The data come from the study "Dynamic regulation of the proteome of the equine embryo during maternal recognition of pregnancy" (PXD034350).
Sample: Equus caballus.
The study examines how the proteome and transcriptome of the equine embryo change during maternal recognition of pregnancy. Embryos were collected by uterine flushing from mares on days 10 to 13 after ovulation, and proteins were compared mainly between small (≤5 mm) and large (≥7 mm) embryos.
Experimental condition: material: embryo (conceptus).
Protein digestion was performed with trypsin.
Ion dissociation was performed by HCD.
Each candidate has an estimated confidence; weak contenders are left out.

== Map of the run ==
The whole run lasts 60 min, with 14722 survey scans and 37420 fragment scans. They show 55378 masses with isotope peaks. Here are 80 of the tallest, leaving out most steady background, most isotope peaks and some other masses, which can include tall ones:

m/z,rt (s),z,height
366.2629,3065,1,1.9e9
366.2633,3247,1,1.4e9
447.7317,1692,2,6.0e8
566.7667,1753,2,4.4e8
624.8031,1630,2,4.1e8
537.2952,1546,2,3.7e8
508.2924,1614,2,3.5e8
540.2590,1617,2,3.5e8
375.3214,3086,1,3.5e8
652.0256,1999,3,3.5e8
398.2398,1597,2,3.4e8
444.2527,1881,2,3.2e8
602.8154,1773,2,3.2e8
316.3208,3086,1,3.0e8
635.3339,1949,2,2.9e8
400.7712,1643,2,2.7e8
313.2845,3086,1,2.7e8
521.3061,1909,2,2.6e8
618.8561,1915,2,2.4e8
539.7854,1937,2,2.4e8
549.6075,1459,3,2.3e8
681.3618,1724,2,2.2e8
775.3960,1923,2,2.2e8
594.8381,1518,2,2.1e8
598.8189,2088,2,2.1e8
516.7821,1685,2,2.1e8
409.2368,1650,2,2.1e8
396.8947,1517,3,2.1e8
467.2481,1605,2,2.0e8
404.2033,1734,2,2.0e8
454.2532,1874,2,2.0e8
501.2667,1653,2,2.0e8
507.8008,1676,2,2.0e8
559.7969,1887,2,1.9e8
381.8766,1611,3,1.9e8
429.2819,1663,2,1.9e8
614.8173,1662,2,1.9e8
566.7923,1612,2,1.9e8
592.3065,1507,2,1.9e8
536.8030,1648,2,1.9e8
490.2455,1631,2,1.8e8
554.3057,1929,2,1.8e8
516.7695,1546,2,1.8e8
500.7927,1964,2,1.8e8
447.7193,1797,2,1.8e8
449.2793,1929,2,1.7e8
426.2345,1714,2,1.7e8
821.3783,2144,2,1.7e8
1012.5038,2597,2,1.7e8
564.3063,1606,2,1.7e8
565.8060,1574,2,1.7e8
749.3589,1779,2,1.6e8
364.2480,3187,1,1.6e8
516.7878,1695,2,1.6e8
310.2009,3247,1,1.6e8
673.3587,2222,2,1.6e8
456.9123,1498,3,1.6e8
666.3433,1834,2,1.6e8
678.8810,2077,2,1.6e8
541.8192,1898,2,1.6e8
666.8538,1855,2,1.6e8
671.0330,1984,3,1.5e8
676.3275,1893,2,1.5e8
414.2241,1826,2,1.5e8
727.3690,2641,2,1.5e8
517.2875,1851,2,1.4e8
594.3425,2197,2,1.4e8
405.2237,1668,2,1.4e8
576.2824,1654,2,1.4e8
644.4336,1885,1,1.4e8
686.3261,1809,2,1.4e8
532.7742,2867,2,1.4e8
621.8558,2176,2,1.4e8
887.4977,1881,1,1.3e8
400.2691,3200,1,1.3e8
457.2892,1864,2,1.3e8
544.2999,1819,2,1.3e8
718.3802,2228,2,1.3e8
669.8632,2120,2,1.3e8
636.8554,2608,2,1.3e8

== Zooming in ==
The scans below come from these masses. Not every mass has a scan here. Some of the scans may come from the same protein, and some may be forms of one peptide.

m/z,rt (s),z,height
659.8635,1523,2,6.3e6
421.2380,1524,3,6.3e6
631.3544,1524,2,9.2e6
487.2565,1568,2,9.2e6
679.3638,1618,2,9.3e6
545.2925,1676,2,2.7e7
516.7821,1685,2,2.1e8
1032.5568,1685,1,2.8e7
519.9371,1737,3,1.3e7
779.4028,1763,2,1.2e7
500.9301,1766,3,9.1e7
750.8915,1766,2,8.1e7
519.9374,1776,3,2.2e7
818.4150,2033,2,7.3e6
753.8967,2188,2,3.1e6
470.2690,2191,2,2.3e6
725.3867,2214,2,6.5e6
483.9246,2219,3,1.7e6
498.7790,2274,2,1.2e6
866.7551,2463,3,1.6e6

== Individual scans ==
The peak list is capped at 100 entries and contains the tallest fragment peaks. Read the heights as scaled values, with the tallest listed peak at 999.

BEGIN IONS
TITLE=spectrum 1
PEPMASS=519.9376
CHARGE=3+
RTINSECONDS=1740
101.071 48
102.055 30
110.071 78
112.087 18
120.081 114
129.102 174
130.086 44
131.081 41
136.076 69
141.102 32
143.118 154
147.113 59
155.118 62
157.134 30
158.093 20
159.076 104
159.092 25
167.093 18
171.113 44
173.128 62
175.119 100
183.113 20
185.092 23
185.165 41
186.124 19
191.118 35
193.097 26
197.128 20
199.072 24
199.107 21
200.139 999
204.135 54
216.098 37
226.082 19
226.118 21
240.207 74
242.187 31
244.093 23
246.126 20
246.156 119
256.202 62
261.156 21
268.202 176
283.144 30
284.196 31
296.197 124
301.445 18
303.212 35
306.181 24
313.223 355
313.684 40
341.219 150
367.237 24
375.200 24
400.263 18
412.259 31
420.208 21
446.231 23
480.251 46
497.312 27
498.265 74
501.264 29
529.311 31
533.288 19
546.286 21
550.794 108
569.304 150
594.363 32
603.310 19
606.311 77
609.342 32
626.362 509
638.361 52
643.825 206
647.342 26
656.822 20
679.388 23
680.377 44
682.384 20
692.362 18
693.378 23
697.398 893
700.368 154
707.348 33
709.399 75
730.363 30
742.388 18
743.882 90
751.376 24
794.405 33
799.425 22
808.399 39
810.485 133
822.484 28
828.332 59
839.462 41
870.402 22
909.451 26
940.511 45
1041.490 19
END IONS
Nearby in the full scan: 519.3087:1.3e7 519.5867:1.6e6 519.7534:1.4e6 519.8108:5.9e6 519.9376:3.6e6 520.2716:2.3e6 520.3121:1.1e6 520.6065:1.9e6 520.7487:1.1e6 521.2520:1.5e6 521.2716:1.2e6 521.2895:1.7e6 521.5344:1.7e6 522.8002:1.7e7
Fragment annotation:
ion	m/z
y1 +R	175.119
y2 +A	246.156
y3 +E	375.200
y5 +EV	603.310
y9++	550.794
y10++ +E(cam)	643.825
y11++ +L	700.368
y12++ +S	743.882
b2 +AS	159.076
b11++	656.822
y1-NH3	158.093
y6-NH3	742.388
a2	131.081
imm. E	102.055
imm. R-NH3	112.087
Peptide candidates:
#1 ASLE(cam)NNLREVEAR (weak, 40%)
#2 anything else (weak, 60%)
Protein: Keratin 18 (KRT18, A0A9L0QY80) (or a close relative), if the peptide is right

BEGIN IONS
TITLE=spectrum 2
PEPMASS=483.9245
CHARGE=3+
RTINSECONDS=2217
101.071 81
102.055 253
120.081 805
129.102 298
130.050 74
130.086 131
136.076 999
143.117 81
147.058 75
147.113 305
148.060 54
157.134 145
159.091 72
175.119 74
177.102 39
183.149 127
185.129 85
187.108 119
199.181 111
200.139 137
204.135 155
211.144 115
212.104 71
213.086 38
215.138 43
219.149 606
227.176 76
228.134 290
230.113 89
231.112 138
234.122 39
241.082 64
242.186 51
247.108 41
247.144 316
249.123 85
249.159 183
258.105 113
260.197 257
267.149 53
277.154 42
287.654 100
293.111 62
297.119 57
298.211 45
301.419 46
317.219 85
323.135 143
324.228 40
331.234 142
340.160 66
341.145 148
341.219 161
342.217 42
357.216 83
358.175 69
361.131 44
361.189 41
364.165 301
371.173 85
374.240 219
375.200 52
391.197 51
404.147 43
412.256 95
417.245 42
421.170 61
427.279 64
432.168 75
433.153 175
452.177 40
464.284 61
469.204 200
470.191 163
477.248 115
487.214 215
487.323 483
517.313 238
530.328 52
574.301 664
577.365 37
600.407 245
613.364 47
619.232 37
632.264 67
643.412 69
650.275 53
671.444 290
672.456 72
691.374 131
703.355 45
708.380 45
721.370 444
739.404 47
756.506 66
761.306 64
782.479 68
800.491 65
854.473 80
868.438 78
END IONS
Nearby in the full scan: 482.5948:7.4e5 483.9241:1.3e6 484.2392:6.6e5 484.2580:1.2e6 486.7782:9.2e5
Fragment annotation:
ion	m/z
y1 +K	147.113
y2 +I	260.197
y3 +N	374.240
y4 +L	487.323
y5 +L	600.407
y6 +A	671.444
y7 +E	800.491
b2 +QT	230.113
b3 +Q	358.175
b4 +E	487.214
b5 +Y	650.275
y1-H2O	129.102
y1-NH3	130.086
y2-H2O	242.186
y3-NH3	357.216
y7-H2O	782.479
b2-H2O	212.104
b2-NH3	213.086
b3-H2O	340.160
b3-NH3	341.145
b4-H2O	469.204
b4-NH3	470.191
b5-H2O	632.264
b6-H2O	761.306
a1	101.071
int ALL	298.211
int LLN	341.219
int ALLN	412.256
int QEY	421.170
imm. E	102.055
imm. Y	136.076
Peptide candidates:
#1 QTQEYEALLNIK (very strong, 99%)
Protein: Keratin 18 (KRT18, A0A9L0QY80) (or a close relative)
Likely co-fragmented peptide: VFFPLC(cam)GK/2 at m/z 484.26, with y2 204.135, b2 247.144, y3 364.165, y4 477.248, y5 574.301, y6 721.370, y7 868.438

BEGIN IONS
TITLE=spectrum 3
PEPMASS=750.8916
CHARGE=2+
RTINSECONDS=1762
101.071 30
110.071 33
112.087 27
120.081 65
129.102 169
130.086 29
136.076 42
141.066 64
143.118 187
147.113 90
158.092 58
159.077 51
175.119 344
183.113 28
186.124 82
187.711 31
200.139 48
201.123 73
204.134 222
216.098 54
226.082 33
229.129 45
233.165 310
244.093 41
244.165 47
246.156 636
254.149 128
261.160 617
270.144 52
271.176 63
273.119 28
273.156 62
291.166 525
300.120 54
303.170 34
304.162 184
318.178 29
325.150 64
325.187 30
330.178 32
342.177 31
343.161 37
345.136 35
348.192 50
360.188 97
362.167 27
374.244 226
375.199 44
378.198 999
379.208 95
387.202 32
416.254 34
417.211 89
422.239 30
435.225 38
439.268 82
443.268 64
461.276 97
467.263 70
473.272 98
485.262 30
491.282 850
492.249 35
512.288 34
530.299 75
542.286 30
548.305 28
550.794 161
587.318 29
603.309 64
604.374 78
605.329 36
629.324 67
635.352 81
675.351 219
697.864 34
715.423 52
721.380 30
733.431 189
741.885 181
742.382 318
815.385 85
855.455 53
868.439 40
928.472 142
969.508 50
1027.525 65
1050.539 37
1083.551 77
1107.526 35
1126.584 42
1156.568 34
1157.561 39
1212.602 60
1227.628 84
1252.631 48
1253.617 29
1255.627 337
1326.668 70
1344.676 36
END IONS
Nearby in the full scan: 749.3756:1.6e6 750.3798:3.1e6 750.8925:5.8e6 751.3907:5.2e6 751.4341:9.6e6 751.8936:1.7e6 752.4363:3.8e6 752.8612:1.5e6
Fragment annotation:
ion	m/z
y1 +R	175.119
y2 +A	246.156
y3 +E	375.199
y5 +EV	603.309
y9++	550.794
b2 +AS	159.077
b9	1027.525
b10 +V	1126.584
b11 +E	1255.627
b12 +A	1326.668
y1-NH3	158.092
y2-NH3	229.129
y8-NH3	969.508
y8-NH3++	485.262
y9-NH3	1083.551
y9-NH3++	542.286
y10-NH3	1212.602
b2-H2O	141.066
b3-H2O	254.149
a3	244.165
a11	1227.628
precursor-H2O++	741.885
int NNL	342.177
imm. R-NH3	112.087
precursor-H2O++ isotope	742.382
Peptide candidates:
#1 ASLENNLREVEAR (very strong, 99%)
Protein: Keratin 18 (KRT18, A0A9L0QY80) (or a close relative)

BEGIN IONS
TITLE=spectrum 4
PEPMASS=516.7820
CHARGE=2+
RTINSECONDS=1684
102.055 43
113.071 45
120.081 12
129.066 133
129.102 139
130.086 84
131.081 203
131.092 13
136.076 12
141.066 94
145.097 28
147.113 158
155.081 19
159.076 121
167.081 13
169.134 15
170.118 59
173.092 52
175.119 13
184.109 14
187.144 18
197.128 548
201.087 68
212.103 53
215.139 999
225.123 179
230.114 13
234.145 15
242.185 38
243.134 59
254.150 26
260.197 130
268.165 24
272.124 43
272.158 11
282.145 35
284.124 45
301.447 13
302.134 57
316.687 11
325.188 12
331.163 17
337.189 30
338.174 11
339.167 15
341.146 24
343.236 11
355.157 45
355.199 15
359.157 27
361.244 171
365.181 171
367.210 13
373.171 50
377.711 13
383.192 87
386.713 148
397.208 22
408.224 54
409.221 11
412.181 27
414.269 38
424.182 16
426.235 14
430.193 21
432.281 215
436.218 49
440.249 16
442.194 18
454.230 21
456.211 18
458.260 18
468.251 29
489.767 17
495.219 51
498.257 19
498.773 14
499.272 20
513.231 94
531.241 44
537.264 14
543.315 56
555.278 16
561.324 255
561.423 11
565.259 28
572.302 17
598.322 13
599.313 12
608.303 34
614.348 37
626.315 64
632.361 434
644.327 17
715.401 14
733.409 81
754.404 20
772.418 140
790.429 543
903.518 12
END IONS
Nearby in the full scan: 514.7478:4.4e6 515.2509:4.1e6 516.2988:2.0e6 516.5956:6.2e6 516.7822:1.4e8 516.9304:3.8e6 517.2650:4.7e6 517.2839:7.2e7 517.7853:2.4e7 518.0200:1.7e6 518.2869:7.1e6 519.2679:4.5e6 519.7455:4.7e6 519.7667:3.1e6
Fragment annotation:
ion	m/z
y1 +K	147.113
y2 +L	260.197
y3 +T	361.244
y4 +A	432.281
y5 +E	561.324
y6 +A	632.361
y6++	316.687
y7 +T	733.409
y7++	367.210
y8 +G	790.429
y9 +I	903.518
b2 +EI	243.134
y1-H2O	129.102
y1-NH3	130.086
y2-H2O	242.185
y3-H2O	343.236
y4-H2O	414.269
y5-H2O	543.315
y6-H2O	614.348
y7-H2O	715.401
y8-H2O	772.418
y8-H2O++	386.713
b2-H2O	225.123
b3-H2O	282.145
b4-H2O	383.192
b5-H2O	454.230
a1	102.055
a2	215.139
a3	272.158
int GT-CO	131.081
int GT-H2O	141.066
int TA-CO	145.097
int TA-H2O	155.081
int GT	159.076
int TA	173.092
int AE	201.087
int GTA-H2O	212.103
int GTA	230.114
int AEA	272.124
int TAE-H2O	284.124
int TAE	302.134
int GTAE	359.157
int TAEA	373.171
Peptide candidates:
#1 EIGTAEATLK (very strong, 99%)
Protein: Keratin 18 (KRT18, A0A9L0QY80) (or a close relative)

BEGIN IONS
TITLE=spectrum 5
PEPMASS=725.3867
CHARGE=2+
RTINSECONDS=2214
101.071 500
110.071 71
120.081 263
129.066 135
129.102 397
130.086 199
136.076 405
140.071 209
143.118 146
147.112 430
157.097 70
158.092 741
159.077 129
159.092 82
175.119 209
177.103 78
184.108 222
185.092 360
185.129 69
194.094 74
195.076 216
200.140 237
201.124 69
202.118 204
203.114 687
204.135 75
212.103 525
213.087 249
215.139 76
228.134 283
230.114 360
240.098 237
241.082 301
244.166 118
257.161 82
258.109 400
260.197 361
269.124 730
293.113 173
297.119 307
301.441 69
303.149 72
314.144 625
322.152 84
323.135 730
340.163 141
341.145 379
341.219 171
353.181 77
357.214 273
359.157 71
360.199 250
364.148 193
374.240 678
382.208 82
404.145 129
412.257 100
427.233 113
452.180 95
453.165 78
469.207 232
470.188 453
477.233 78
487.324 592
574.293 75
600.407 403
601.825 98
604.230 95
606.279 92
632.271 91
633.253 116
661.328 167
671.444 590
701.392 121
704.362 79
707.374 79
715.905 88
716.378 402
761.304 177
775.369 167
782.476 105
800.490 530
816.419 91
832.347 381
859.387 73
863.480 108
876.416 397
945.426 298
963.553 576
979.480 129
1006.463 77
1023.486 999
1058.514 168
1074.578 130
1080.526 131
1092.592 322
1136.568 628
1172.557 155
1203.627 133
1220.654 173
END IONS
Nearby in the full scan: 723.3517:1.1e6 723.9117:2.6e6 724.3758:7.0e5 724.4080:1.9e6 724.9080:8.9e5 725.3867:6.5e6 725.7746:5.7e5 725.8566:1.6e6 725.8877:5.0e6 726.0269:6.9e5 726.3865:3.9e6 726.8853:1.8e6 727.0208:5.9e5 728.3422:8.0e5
The same neutral mass as scan 2, at another charge and at about the same time. Recurring here: that scan's b2, y1, y2, y3, y4, y5, y6 and y7.
Fragment annotation:
ion	m/z
y1 +K	147.112
y2 +I	260.197
y3 +N	374.240
y4 +L	487.324
y5 +L	600.407
y6 +A	671.444
y7 +E	800.490
y8 +Y	963.553
y9 +E	1092.592
y10 +Q	1220.654
b2 +QT	230.114
y1-H2O	129.102
y1-NH3	130.086
y3-NH3	357.214
y7-H2O	782.476
y9-H2O	1074.578
y10-NH3	1203.627
y10-H2O++	601.825
b2-H2O	212.103
b2-NH3	213.087
b3-H2O	340.163
b3-NH3	341.145
b4-H2O	469.207
b4-NH3	470.188
b5-H2O	632.271
b5-NH3	633.253
b6-H2O	761.304
b7-H2O	832.347
b8-H2O	945.426
b9-H2O	1058.514
b10-H2O	1172.557
a1	101.071
a2	202.118
precursor-H2O++	716.378
int AL	185.129
int LN-CO	200.140
int LN	228.134
int QE-H2O	240.098
int QE	258.109
int EY	293.113
int LLN	341.219
int TQE	359.157
int YEA	364.148
int ALLN	412.257
int YEAL	477.233
imm. Y	136.076
Peptide candidates:
#1 QTQEYEALLNIK (strong, 90%)
Protein: Keratin 18 (KRT18, A0A9L0QY80) (or a close relative)

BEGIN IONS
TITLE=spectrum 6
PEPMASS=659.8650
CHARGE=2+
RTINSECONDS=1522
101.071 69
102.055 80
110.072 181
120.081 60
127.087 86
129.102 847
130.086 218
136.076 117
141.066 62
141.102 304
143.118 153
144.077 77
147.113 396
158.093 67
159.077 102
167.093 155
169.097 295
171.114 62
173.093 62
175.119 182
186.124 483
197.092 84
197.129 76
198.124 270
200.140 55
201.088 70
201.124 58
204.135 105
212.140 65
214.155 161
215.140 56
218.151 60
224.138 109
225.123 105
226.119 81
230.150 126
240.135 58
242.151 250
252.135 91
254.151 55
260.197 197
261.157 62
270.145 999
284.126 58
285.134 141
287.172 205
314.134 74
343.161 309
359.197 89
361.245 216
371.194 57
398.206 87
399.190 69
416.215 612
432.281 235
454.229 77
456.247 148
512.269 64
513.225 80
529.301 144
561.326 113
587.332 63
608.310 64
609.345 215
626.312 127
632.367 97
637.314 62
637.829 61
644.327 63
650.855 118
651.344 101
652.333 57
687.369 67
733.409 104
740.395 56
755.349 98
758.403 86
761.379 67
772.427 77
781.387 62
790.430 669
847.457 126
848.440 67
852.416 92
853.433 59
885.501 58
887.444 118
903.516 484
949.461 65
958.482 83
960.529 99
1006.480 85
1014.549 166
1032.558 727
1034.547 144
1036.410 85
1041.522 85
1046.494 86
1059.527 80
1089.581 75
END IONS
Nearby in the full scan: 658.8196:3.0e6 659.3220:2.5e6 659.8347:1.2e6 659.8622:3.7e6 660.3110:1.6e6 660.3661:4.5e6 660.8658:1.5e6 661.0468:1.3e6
Fragment annotation:
ion	m/z
y1 +K	147.113
y2 +L	260.197
y3 +T	361.245
y4 +A	432.281
y5 +E	561.326
y6 +A	632.367
y7 +T	733.409
y8 +G	790.430
y9 +I	903.516
y10 +E	1032.558
b1 +(cam)-T	159.077
b2 +K	287.172
b3 +E	416.215
b4 +I	529.301
b6 +GT	687.369
b7 +A	758.403
b8 +E	887.444
b9 +A	958.482
b10 +T	1059.527
y1-H2O	129.102
y1-NH3	130.086
y8-H2O	772.427
y9-H2O	885.501
y10-H2O	1014.549
b2-NH3	270.145
b3-H2O	398.206
b3-NH3	399.190
b4-NH3	512.269
b7-H2O	740.395
b7-NH3++	371.194
b10-H2O	1041.522
precursor-H2O++	650.855
precursor-NH3++	651.344
int IG-CO	143.118
int IG	171.114
int TA	173.093
int TL-H2O	197.129
int AE	201.088
int TL	215.140
imm. E	102.055
Peptide candidates:
#1 (cam)-TKEIGTAEATLK (weak, 45%)
#2 TK(cam)EIGTAEATLK (very weak, 25%)
#3 anything else (very weak, 30%)
Same sequence; the site is what is uncertain.
Protein: Keratin 18 (KRT18, A0A9L0QY80) (or a close relative), if the peptide is right

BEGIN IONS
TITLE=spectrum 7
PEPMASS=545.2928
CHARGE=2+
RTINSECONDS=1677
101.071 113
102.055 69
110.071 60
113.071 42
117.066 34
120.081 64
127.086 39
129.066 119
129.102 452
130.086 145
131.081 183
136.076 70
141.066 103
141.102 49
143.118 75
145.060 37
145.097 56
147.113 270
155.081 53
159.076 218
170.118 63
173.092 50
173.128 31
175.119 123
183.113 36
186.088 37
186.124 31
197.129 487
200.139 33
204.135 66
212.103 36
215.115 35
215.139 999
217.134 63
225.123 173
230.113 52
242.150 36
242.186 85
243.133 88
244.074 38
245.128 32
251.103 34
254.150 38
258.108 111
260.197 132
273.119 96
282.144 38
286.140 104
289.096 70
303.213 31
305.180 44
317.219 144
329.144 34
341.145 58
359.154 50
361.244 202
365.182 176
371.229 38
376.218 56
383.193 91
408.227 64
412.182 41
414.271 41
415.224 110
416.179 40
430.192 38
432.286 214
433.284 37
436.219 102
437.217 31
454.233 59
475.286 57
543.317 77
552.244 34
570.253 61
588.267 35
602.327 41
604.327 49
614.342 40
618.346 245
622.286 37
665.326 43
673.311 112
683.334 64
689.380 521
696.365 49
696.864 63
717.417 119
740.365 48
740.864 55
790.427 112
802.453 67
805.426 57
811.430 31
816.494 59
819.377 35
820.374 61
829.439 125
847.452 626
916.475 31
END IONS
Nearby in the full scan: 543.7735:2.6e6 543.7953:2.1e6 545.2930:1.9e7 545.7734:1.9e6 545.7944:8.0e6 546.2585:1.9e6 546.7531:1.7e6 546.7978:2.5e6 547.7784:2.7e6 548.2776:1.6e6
Compared with scan 4, the neutral mass is about 57.02 Da heavier. Recurring here: scan 4's b2, y1, y2 and y3. Moved by the same mass: that scan's y5 to 618.346, y6 to 689.380, y7 to 790.427, y8 to 847.452.
Fragment annotation:
ion	m/z
y1 +K	147.113
y2 +L	260.197
y3 +T	361.244
y5 +E(cam)A	618.346
y6 +A	689.380
y7 +T	790.427
y8 +G	847.452
b2 +EI	243.133
y1-H2O	129.102
y1-NH3	130.086
y2-H2O	242.186
y4-H2O	414.271
y8-H2O	829.439
y8-H2O++	415.224
b2-H2O	225.123
b3-H2O	282.144
b4-H2O	383.193
b5-H2O	454.233
a1	102.055
a2	215.139
int GT-CO	131.081
int GT-H2O	141.066
int TA-CO	145.097
int TA-H2O	155.081
int GT	159.076
int TA	173.092
int GTA-H2O	212.103
int GTA	230.113
int AE(cam)	258.108
int AE(cam)A	329.144
int TAE(cam)-H2O	341.145
int TAE(cam)	359.154
int GTAE(cam)	416.179
int TAE(cam)A	430.192
Peptide candidates:
#1 EIGTAE(cam)ATLK (moderate, 75%)
#2 anything else (very weak, 25%)
Protein: Keratin 18 (KRT18, A0A9L0QY80) (or a close relative), if the peptide is right

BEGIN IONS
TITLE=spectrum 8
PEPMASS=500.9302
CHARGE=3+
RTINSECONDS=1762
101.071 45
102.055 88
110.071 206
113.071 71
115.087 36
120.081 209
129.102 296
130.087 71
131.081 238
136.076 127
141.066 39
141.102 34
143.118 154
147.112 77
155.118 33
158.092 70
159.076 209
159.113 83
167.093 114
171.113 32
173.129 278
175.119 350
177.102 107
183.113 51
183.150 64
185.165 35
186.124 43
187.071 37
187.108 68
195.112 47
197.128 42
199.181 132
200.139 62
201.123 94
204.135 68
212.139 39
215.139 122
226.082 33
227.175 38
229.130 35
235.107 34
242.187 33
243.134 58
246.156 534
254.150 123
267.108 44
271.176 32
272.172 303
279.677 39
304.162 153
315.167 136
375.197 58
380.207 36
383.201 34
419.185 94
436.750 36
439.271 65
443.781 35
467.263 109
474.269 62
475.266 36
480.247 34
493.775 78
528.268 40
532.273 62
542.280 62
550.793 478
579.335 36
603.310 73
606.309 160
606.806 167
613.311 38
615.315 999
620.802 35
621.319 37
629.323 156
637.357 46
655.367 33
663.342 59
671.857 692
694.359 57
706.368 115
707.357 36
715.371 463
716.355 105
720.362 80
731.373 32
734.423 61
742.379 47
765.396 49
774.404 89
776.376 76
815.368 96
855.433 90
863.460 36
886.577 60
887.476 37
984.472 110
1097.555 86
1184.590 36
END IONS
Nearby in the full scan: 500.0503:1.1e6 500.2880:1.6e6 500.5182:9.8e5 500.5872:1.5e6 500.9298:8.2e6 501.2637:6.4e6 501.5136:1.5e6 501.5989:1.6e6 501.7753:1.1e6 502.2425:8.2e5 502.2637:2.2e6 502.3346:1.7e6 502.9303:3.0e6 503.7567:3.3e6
The same neutral mass as scan 3, in a different charge state and at about the same time. Shared peaks include that scan's b2, y1, y2, y3, y5 and y9++.
Fragment annotation:
ion	m/z
y1 +R	175.119
y2 +A	246.156
y3 +E	375.197
y4 +V	474.269
y5 +E	603.310
y6++ +R	380.207
y7++ +L	436.750
y8++ +N	493.775
y9++ +N	550.793
y10++ +E	615.315
y11++ +L	671.857
y12++ +S	715.371
b2 +AS	159.076
b7	742.379
y1-NH3	158.092
y2-NH3	229.130
y9-NH3++	542.280
y10-H2O++	606.309
y10-NH3++	606.806
y11-NH3++	663.342
y12-H2O++	706.368
b2-H2O	141.066
b3-H2O	254.150
a2	131.081
int SL-CO	173.129
int SL-H2O	183.113
int SL	201.123
int LE-CO	215.139
int LE	243.134
imm. E	102.055
Peptide candidates:
#1 ASLENNLREVEAR (very strong, 99%)
Protein: Keratin 18 (KRT18, A0A9L0QY80) (or a close relative)

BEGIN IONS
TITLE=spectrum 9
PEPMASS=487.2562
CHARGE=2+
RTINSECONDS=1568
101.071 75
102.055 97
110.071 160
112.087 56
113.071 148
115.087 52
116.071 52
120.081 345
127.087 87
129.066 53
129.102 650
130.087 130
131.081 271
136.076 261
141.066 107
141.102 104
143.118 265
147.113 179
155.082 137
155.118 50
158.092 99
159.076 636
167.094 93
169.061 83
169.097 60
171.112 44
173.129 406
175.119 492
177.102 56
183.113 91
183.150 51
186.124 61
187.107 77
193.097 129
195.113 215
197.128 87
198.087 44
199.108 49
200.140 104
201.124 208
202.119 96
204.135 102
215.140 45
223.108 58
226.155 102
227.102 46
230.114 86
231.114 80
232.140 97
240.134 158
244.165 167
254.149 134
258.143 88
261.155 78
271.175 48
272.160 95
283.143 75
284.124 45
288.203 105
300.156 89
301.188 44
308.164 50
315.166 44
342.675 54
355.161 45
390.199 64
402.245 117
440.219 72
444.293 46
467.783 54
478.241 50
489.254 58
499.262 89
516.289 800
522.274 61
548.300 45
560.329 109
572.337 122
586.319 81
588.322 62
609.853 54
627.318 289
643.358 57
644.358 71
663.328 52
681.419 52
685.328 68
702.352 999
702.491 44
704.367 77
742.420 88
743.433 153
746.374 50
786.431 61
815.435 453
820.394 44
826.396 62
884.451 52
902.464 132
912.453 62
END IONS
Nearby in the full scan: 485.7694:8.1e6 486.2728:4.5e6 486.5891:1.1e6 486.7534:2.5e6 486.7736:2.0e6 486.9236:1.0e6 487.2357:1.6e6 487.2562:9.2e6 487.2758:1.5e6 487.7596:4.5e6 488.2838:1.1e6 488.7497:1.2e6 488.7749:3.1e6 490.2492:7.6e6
Fragment annotation:
ion	m/z
y1 +R	175.119
y2 +L	288.203
y3 +N	402.245
y4 +N	516.289
y5 +E(cam)	702.352
y6 +L	815.435
y7 +S	902.464
b2 +AS	159.076
b3 +L	272.160
y1-NH3	158.092
y2-NH3	271.175
y4-NH3	499.262
y5-NH3	685.328
y5-H2O++	342.675
y7-H2O	884.451
b2-H2O	141.066
b3-H2O	254.149
a2	131.081
a3	244.165
imm. R-NH3	112.087
Peptide candidates:
#1 ASLE(cam)NNLR (strong, 90%)
Protein: Keratin 18 (KRT18, A0A9L0QY80) (or a close relative)

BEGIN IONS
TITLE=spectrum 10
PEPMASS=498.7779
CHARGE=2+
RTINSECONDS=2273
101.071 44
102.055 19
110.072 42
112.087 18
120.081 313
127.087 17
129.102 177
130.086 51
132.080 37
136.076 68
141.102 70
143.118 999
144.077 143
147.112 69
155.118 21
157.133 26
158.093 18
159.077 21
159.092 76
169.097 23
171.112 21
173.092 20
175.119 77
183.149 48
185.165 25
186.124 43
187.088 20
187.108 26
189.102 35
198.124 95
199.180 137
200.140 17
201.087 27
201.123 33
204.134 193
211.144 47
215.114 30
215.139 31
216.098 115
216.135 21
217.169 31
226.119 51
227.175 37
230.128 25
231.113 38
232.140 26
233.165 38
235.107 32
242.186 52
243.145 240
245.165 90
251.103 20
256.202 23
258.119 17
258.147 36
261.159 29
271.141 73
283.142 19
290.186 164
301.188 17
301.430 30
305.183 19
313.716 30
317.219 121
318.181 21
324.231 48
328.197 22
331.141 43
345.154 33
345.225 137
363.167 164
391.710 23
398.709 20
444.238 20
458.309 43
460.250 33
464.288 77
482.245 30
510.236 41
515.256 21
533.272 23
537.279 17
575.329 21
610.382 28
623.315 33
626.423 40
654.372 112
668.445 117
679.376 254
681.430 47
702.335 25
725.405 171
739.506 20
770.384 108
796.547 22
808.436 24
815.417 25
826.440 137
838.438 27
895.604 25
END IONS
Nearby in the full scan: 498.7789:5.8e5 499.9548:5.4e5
Fragment annotation:
ion	m/z
y1 +K	147.112
y2 +G	204.134
y3 +L	317.219
y4 +F	464.288
y6 +SQ	679.376
y7 +F	826.440
b1 +(cam)-L	171.112
b2 +F	318.181
b4 +SQ	533.272
y1-H2O	129.102
y1-NH3	130.086
y2-H2O	186.124
y2-NH3	187.108
y7-H2O	808.436
b4-H2O	515.256
a1	143.118
a2	290.186
int FSQ-H2O	345.154
int FSQ	363.167
int FSQF	510.236
imm. Q	101.071
imm. F	120.081
Peptide candidates:
#1 (cam)-LFSQFLGK (strong, 90%)
Protein: Glutathione S-transferase (A0A3Q2I9R9)

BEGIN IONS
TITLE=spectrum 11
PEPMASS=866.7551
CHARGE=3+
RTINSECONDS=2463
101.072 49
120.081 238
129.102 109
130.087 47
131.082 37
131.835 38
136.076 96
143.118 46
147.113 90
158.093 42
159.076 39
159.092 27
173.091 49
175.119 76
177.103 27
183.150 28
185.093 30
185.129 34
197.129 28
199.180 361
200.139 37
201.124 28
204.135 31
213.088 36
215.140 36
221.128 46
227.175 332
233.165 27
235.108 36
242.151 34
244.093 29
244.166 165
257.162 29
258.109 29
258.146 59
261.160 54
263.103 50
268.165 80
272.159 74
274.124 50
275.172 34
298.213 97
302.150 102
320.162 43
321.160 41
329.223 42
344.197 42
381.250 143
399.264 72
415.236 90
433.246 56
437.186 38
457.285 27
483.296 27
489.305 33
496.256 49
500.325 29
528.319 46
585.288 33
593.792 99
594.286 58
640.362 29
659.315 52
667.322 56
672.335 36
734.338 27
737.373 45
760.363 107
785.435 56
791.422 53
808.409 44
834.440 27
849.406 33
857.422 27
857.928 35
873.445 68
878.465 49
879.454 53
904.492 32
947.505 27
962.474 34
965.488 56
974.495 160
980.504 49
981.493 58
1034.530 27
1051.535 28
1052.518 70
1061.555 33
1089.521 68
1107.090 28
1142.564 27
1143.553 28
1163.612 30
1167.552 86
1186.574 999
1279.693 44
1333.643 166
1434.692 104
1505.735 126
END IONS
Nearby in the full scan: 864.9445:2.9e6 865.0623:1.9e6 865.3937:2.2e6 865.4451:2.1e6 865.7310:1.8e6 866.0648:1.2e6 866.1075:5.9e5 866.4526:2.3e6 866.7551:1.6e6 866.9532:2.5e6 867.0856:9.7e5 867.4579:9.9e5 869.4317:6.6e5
Fragment annotation:
ion	m/z
y1 +K	147.113
y2 +Q	275.172
y4 +TI	489.305
y7 +SSQ	791.422
y8 +S	878.465
y9 +S	965.488
y10 +S	1052.518
y11 +D	1167.552
b2 +LL	227.175
y1-H2O	129.102
y1-NH3	130.087
y2-H2O	257.162
y2-NH3	258.146
y10-H2O	1034.530
y13-H2O	1333.643
y13-H2O++	667.322
y15-H2O	1505.735
a2	199.180
int GDA	244.093
int EAG	258.109
imm. Q	101.072
imm. F	120.081
Peptide candidates:
#1 LLEAGEDFSLGDALDSSSSSQTIQK (strong, 90%)
Protein: Keratin 18 (KRT18, A0A9L0QY80) (or a close relative)
Likely co-fragmented peptide: LIATFPDTLTYSAYR/2 at m/z 866.45, with y1 175.119, b3 298.213, y4 496.256, y5 659.315, y6 760.363, y7 873.445, y8 974.495, y9 1089.521, y10 1186.574, y12 1434.692

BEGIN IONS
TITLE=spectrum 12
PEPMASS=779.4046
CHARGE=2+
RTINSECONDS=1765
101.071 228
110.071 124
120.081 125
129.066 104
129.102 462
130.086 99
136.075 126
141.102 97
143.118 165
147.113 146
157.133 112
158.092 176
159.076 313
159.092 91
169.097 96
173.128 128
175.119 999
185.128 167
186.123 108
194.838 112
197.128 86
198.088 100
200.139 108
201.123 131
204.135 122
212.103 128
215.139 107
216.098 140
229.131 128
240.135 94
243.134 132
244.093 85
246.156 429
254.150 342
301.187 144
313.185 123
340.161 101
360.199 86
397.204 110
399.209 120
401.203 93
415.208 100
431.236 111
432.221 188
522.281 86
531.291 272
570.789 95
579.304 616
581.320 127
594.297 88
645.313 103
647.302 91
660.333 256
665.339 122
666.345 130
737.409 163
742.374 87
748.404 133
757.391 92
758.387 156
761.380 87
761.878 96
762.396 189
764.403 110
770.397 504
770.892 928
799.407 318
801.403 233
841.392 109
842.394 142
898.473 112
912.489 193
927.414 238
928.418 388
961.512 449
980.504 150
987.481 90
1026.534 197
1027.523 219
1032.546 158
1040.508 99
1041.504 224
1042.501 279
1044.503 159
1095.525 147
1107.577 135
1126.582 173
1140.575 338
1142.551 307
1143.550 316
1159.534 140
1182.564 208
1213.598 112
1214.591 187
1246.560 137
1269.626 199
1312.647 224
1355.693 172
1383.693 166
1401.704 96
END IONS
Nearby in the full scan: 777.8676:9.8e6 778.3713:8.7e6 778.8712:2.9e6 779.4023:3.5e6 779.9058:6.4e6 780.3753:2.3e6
Relative to scan 8, this peptide measures about 57.03 Da heavier. Shared peaks include that scan's b2, b7, y1 and y2. Shifted by that mass, divided by the ion's charge: scan 8's y3 to 432.221, y4 to 531.291, y5 to 660.333, y8++ to 522.281, y9++ to 579.304.
Fragment annotation:
ion	m/z
y1 +R	175.119
y2 +A	246.156
y3 +E(cam)	432.221
y4 +V	531.291
y5 +E	660.333
y8++ +NLR	522.281
y9++ +N	579.304
b2 +AS	159.076
b4 +LE	401.203
b7 +NNL	742.374
b8 +R	898.473
b9 +E	1027.523
b10 +V	1126.582
b11 +E(cam)	1312.647
b12 +A	1383.693
y1-NH3	158.092
y2-NH3	229.131
y6-NH3	799.407
y7-NH3	912.489
y8-NH3	1026.534
y9-NH3	1140.575
y9-NH3++	570.789
y10-NH3	1269.626
b3-H2O	254.150
a12	1355.693
precursor-H2O++	770.397
precursor-NH3++	770.892
int SL-CO	173.128
int SL	201.123
int LE-CO	215.139
int EN-CO	216.098
int LE	243.134
int EN	244.093
Peptide candidates:
#1 ASLENNLREVE(cam)AR (strong, 90%)
Protein: Keratin 18 (KRT18, A0A9L0QY80) (or a close relative)

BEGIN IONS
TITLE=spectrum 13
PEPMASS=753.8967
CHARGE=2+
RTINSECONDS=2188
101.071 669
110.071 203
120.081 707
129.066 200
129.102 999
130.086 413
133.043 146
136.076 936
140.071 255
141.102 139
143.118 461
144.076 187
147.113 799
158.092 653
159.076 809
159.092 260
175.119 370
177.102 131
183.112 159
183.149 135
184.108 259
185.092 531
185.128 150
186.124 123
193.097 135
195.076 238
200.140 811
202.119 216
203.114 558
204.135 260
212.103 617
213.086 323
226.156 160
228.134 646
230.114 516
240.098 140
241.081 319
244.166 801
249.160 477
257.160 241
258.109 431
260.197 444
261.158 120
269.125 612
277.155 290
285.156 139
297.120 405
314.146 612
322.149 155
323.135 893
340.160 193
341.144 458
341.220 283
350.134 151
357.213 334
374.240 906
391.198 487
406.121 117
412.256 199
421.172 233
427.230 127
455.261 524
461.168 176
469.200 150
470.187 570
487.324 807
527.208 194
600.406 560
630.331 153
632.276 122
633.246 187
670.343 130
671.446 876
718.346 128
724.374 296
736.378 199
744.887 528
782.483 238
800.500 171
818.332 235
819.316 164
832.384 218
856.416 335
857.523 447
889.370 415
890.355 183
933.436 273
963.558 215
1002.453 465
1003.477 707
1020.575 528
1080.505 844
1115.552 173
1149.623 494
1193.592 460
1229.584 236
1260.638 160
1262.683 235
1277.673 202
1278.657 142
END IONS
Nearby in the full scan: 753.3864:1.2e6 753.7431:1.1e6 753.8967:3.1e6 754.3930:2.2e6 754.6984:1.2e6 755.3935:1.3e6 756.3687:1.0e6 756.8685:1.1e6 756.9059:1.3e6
Against scan 5, the neutral mass is about 57.02 Da heavier. Recurring here: scan 5's b2, y1, y2, y3, y4, y5 and y6. Shifted by that mass: that scan's y8 to 1020.575, y9 to 1149.623, y10 to 1277.673.
Fragment annotation:
ion	m/z
y1 +K	147.113
y2 +I	260.197
y3 +N	374.240
y4 +L	487.324
y5 +L	600.406
y6 +A	671.446
y8 +YE(cam)	1020.575
y9 +E	1149.623
y10 +Q	1277.673
b2 +QT	230.114
y1-H2O	129.102
y1-NH3	130.086
y3-NH3	357.213
y10-NH3	1260.638
y10-H2O++	630.331
b2-H2O	212.103
b2-NH3	213.086
b3-H2O	340.160
b3-NH3	341.144
b4-H2O	469.200
b4-NH3	470.187
b5-NH3	633.246
b6-H2O	818.332
b6-NH3	819.316
b7-H2O	889.370
b7-NH3	890.355
b8-H2O	1002.453
b10-H2O	1229.584
a1	101.071
a2	202.119
precursor-H2O++	744.887
int LLN	341.220
int ALLN	412.256
int QEY	421.172
imm. Y	136.076
Peptide candidates:
#1 QTQEYE(cam)ALLNIK (moderate, 75%)
#2 anything else (very weak, 25%)
Protein: Keratin 18 (KRT18, A0A9L0QY80) (or a close relative), if the peptide is right

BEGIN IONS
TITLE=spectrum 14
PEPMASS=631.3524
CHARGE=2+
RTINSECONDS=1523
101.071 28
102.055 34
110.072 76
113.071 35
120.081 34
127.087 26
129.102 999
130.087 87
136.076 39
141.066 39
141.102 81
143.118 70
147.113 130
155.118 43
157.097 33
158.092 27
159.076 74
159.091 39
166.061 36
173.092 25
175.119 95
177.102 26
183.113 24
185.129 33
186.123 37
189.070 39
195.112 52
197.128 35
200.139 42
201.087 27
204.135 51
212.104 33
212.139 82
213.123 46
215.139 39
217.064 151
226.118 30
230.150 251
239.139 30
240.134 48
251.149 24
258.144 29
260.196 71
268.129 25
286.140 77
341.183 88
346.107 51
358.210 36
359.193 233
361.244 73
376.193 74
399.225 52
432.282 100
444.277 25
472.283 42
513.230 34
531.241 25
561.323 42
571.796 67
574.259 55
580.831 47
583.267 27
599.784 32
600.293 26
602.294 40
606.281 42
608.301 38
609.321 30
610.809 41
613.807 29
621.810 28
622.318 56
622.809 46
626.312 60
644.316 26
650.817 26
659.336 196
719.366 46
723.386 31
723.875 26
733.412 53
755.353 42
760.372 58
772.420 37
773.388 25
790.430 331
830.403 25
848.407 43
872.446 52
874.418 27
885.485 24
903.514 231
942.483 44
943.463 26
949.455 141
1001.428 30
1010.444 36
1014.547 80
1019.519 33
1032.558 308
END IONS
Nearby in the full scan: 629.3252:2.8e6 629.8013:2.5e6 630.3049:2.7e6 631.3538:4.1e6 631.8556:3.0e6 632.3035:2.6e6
Relative to scan 4, this peptide measures about 229.14 Da heavier. The peaks in common include that scan's y1, y2, y3, y4, y5, y7, y8 and y9.
Fragment annotation:
ion	m/z
y1 +K	147.113
y2 +L	260.196
y3 +T	361.244
y4 +A	432.282
y5 +E	561.323
y7 +TA	733.412
y8 +G	790.430
y9 +I	903.514
y10 +E	1032.558
y11++ +K	580.831
b2 +TK	230.150
b3 +E	359.193
y1-H2O	129.102
y1-NH3	130.087
y8-H2O	772.420
y10-H2O	1014.547
b2-H2O	212.139
b2-NH3	213.123
b3-H2O	341.183
imm. E	102.055
Peptide candidates:
#1 TKEIGTAEATLK (very strong, 99%)
Protein: Keratin 18 (KRT18, A0A9L0QY80) (or a close relative)

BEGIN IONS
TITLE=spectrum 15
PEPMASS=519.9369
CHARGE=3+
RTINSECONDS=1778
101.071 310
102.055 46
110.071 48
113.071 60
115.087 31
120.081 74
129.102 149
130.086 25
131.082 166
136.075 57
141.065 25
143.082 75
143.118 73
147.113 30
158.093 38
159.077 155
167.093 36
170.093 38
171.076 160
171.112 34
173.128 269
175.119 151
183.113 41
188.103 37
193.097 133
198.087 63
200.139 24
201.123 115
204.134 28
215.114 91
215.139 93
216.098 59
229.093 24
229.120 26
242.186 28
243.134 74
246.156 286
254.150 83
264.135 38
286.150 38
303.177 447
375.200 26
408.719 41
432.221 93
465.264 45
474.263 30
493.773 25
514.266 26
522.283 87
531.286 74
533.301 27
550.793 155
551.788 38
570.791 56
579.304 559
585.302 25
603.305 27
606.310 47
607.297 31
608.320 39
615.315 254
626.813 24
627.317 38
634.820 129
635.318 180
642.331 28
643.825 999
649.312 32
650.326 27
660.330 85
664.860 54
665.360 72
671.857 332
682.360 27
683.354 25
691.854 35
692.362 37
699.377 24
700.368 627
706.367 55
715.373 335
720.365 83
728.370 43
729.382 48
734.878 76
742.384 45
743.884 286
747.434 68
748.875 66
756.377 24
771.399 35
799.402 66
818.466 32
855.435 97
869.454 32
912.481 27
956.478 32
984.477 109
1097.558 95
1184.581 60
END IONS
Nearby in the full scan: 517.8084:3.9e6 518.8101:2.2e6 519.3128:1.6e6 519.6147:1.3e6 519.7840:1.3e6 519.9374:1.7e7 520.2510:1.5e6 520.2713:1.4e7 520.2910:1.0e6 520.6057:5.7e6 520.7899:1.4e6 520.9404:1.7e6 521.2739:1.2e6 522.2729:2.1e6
The same neutral mass as scan 12, at another charge and at about the same time. The peaks in common include that scan's b2, y1, y2, y3, y4, y5, y8++ and y9++.
Fragment annotation:
ion	m/z
y1 +R	175.119
y2 +A	246.156
y3 +E(cam)	432.221
y4 +V	531.286
y5 +E	660.330
y6++ +R	408.719
y7++ +L	465.264
y8++ +N	522.283
y9++ +N	579.304
y10++ +E	643.825
y11++ +L	700.368
y12++ +S	743.884
b2 +AS	159.077
b9++	514.266
y1-NH3	158.093
y6-NH3	799.402
y7-NH3	912.481
y9-NH3++	570.791
y10-H2O++	634.820
y10-NH3++	635.318
y11-NH3++	691.854
y12-H2O++	734.878
b2-H2O	141.065
b3-H2O	254.150
a2	131.082
int SL-CO	173.128
int SL-H2O	183.113
int SL	201.123
int LE-CO	215.139
int NN	229.093
int EV	229.120
int LE	243.134
int RE	286.150
imm. E	102.055
Peptide candidates:
#1 ASLENNLREVE(cam)AR (weak, 55%)
#2 ASLENNLRE(cam)VEAR (very weak, 10%)
#3 anything else (very weak, 35%)
Same sequence; the site is what is uncertain.
Protein: Keratin 18 (KRT18, A0A9L0QY80) (or a close relative), if the peptide is right

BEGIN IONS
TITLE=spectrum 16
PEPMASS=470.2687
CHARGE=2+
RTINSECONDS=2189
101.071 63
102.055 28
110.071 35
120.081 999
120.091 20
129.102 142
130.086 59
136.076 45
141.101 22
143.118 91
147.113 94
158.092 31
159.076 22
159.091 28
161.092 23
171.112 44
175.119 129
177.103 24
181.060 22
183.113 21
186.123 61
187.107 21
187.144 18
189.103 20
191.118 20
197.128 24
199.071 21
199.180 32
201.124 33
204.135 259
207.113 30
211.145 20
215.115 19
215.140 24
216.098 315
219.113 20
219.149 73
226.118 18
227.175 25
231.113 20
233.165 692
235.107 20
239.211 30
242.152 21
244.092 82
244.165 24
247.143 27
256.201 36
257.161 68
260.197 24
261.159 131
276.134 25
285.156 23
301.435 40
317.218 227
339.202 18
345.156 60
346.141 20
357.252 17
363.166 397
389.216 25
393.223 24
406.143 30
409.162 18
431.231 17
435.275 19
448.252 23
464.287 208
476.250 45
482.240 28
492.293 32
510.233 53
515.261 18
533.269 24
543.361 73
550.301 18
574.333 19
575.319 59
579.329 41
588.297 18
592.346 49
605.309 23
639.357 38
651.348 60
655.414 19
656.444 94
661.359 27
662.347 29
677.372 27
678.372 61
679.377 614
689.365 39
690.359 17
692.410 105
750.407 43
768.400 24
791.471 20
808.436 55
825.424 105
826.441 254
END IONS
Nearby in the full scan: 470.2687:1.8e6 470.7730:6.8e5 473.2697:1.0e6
Against scan 10, the neutral mass is about 57.02 Da lighter. The peaks in common include scan 10's y1, y2, y3, y4, y6 and y7. Moved by the same mass: that scan's b2 to 261.159, b4 to 476.250.
Fragment annotation:
ion	m/z
y1 +K	147.113
y2 +G	204.135
y3 +L	317.218
y4 +F	464.287
y5 +Q	592.346
y6 +S	679.377
y7 +F	826.441
b2 +LF	261.159
b4 +SQ	476.250
y1-H2O	129.102
y1-NH3	130.086
y2-H2O	186.123
y2-NH3	187.107
y5-NH3	575.319
y6-NH3	662.347
y7-H2O	808.436
b5-H2O	605.309
a2	233.165
a4	448.252
int LG-CO	143.118
int LG	171.112
int FS-CO	207.113
int SQ	216.098
int FS	235.107
int QF	276.134
int FSQ-H2O	345.156
int FSQ	363.166
int QFL	389.216
int FSQF	510.233
imm. Q	101.071
imm. F	120.081
Peptide candidates:
#1 LFSQFLGK (very strong, 99%)
Protein: Glutathione S-transferase (A0A3Q2I9R9)

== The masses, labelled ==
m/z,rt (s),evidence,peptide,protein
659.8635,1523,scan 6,(cam)-TKEIGTAEATLK (only a guess),"KRT18 (or a close relative), if the peptide is right"
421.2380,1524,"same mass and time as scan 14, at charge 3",TKEIGTAEATLK,KRT18 (or a close relative)
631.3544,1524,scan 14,TKEIGTAEATLK,KRT18 (or a close relative)
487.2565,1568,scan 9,ASLE(cam)NNLR,KRT18 (or a close relative)
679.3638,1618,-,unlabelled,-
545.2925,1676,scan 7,EIGTAE(cam)ATLK (uncertain),"KRT18 (or a close relative), if the peptide is right"
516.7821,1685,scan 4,EIGTAEATLK,KRT18 (or a close relative)
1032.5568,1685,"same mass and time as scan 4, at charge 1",EIGTAEATLK,KRT18 (or a close relative)
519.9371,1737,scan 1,ASLE(cam)NNLREVEAR (only a guess),"KRT18 (or a close relative), if the peptide is right"
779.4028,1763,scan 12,ASLENNLREVE(cam)AR,KRT18 (or a close relative)
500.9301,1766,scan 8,ASLENNLREVEAR,KRT18 (or a close relative)
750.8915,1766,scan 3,ASLENNLREVEAR,KRT18 (or a close relative)
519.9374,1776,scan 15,ASLENNLREVE(cam)AR (uncertain),"KRT18 (or a close relative), if the peptide is right"
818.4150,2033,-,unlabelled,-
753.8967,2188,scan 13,QTQEYE(cam)ALLNIK (uncertain),"KRT18 (or a close relative), if the peptide is right"
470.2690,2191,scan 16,LFSQFLGK,Glutathione S-transferase (A0A3Q2I9R9)
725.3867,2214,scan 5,QTQEYEALLNIK,KRT18 (or a close relative)
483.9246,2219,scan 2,QTQEYEALLNIK,KRT18 (or a close relative)
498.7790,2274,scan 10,(cam)-LFSQFLGK,Glutathione S-transferase (A0A3Q2I9R9)
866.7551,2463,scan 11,LLEAGEDFSLGDALDSSSSSQTIQK,KRT18 (or a close relative)

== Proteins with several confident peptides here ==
- Scans 2, 3, 4, 5, 8, 9, 11, 12 and 14: 6 peptides of Keratin 18 (KRT18, A0A9L0QY80). These scans cover residues 294-305, 326-338, 367-378 and 391-415 of its 438 residues. Scans 1, 6, 7, 13 and 15 may belong here too.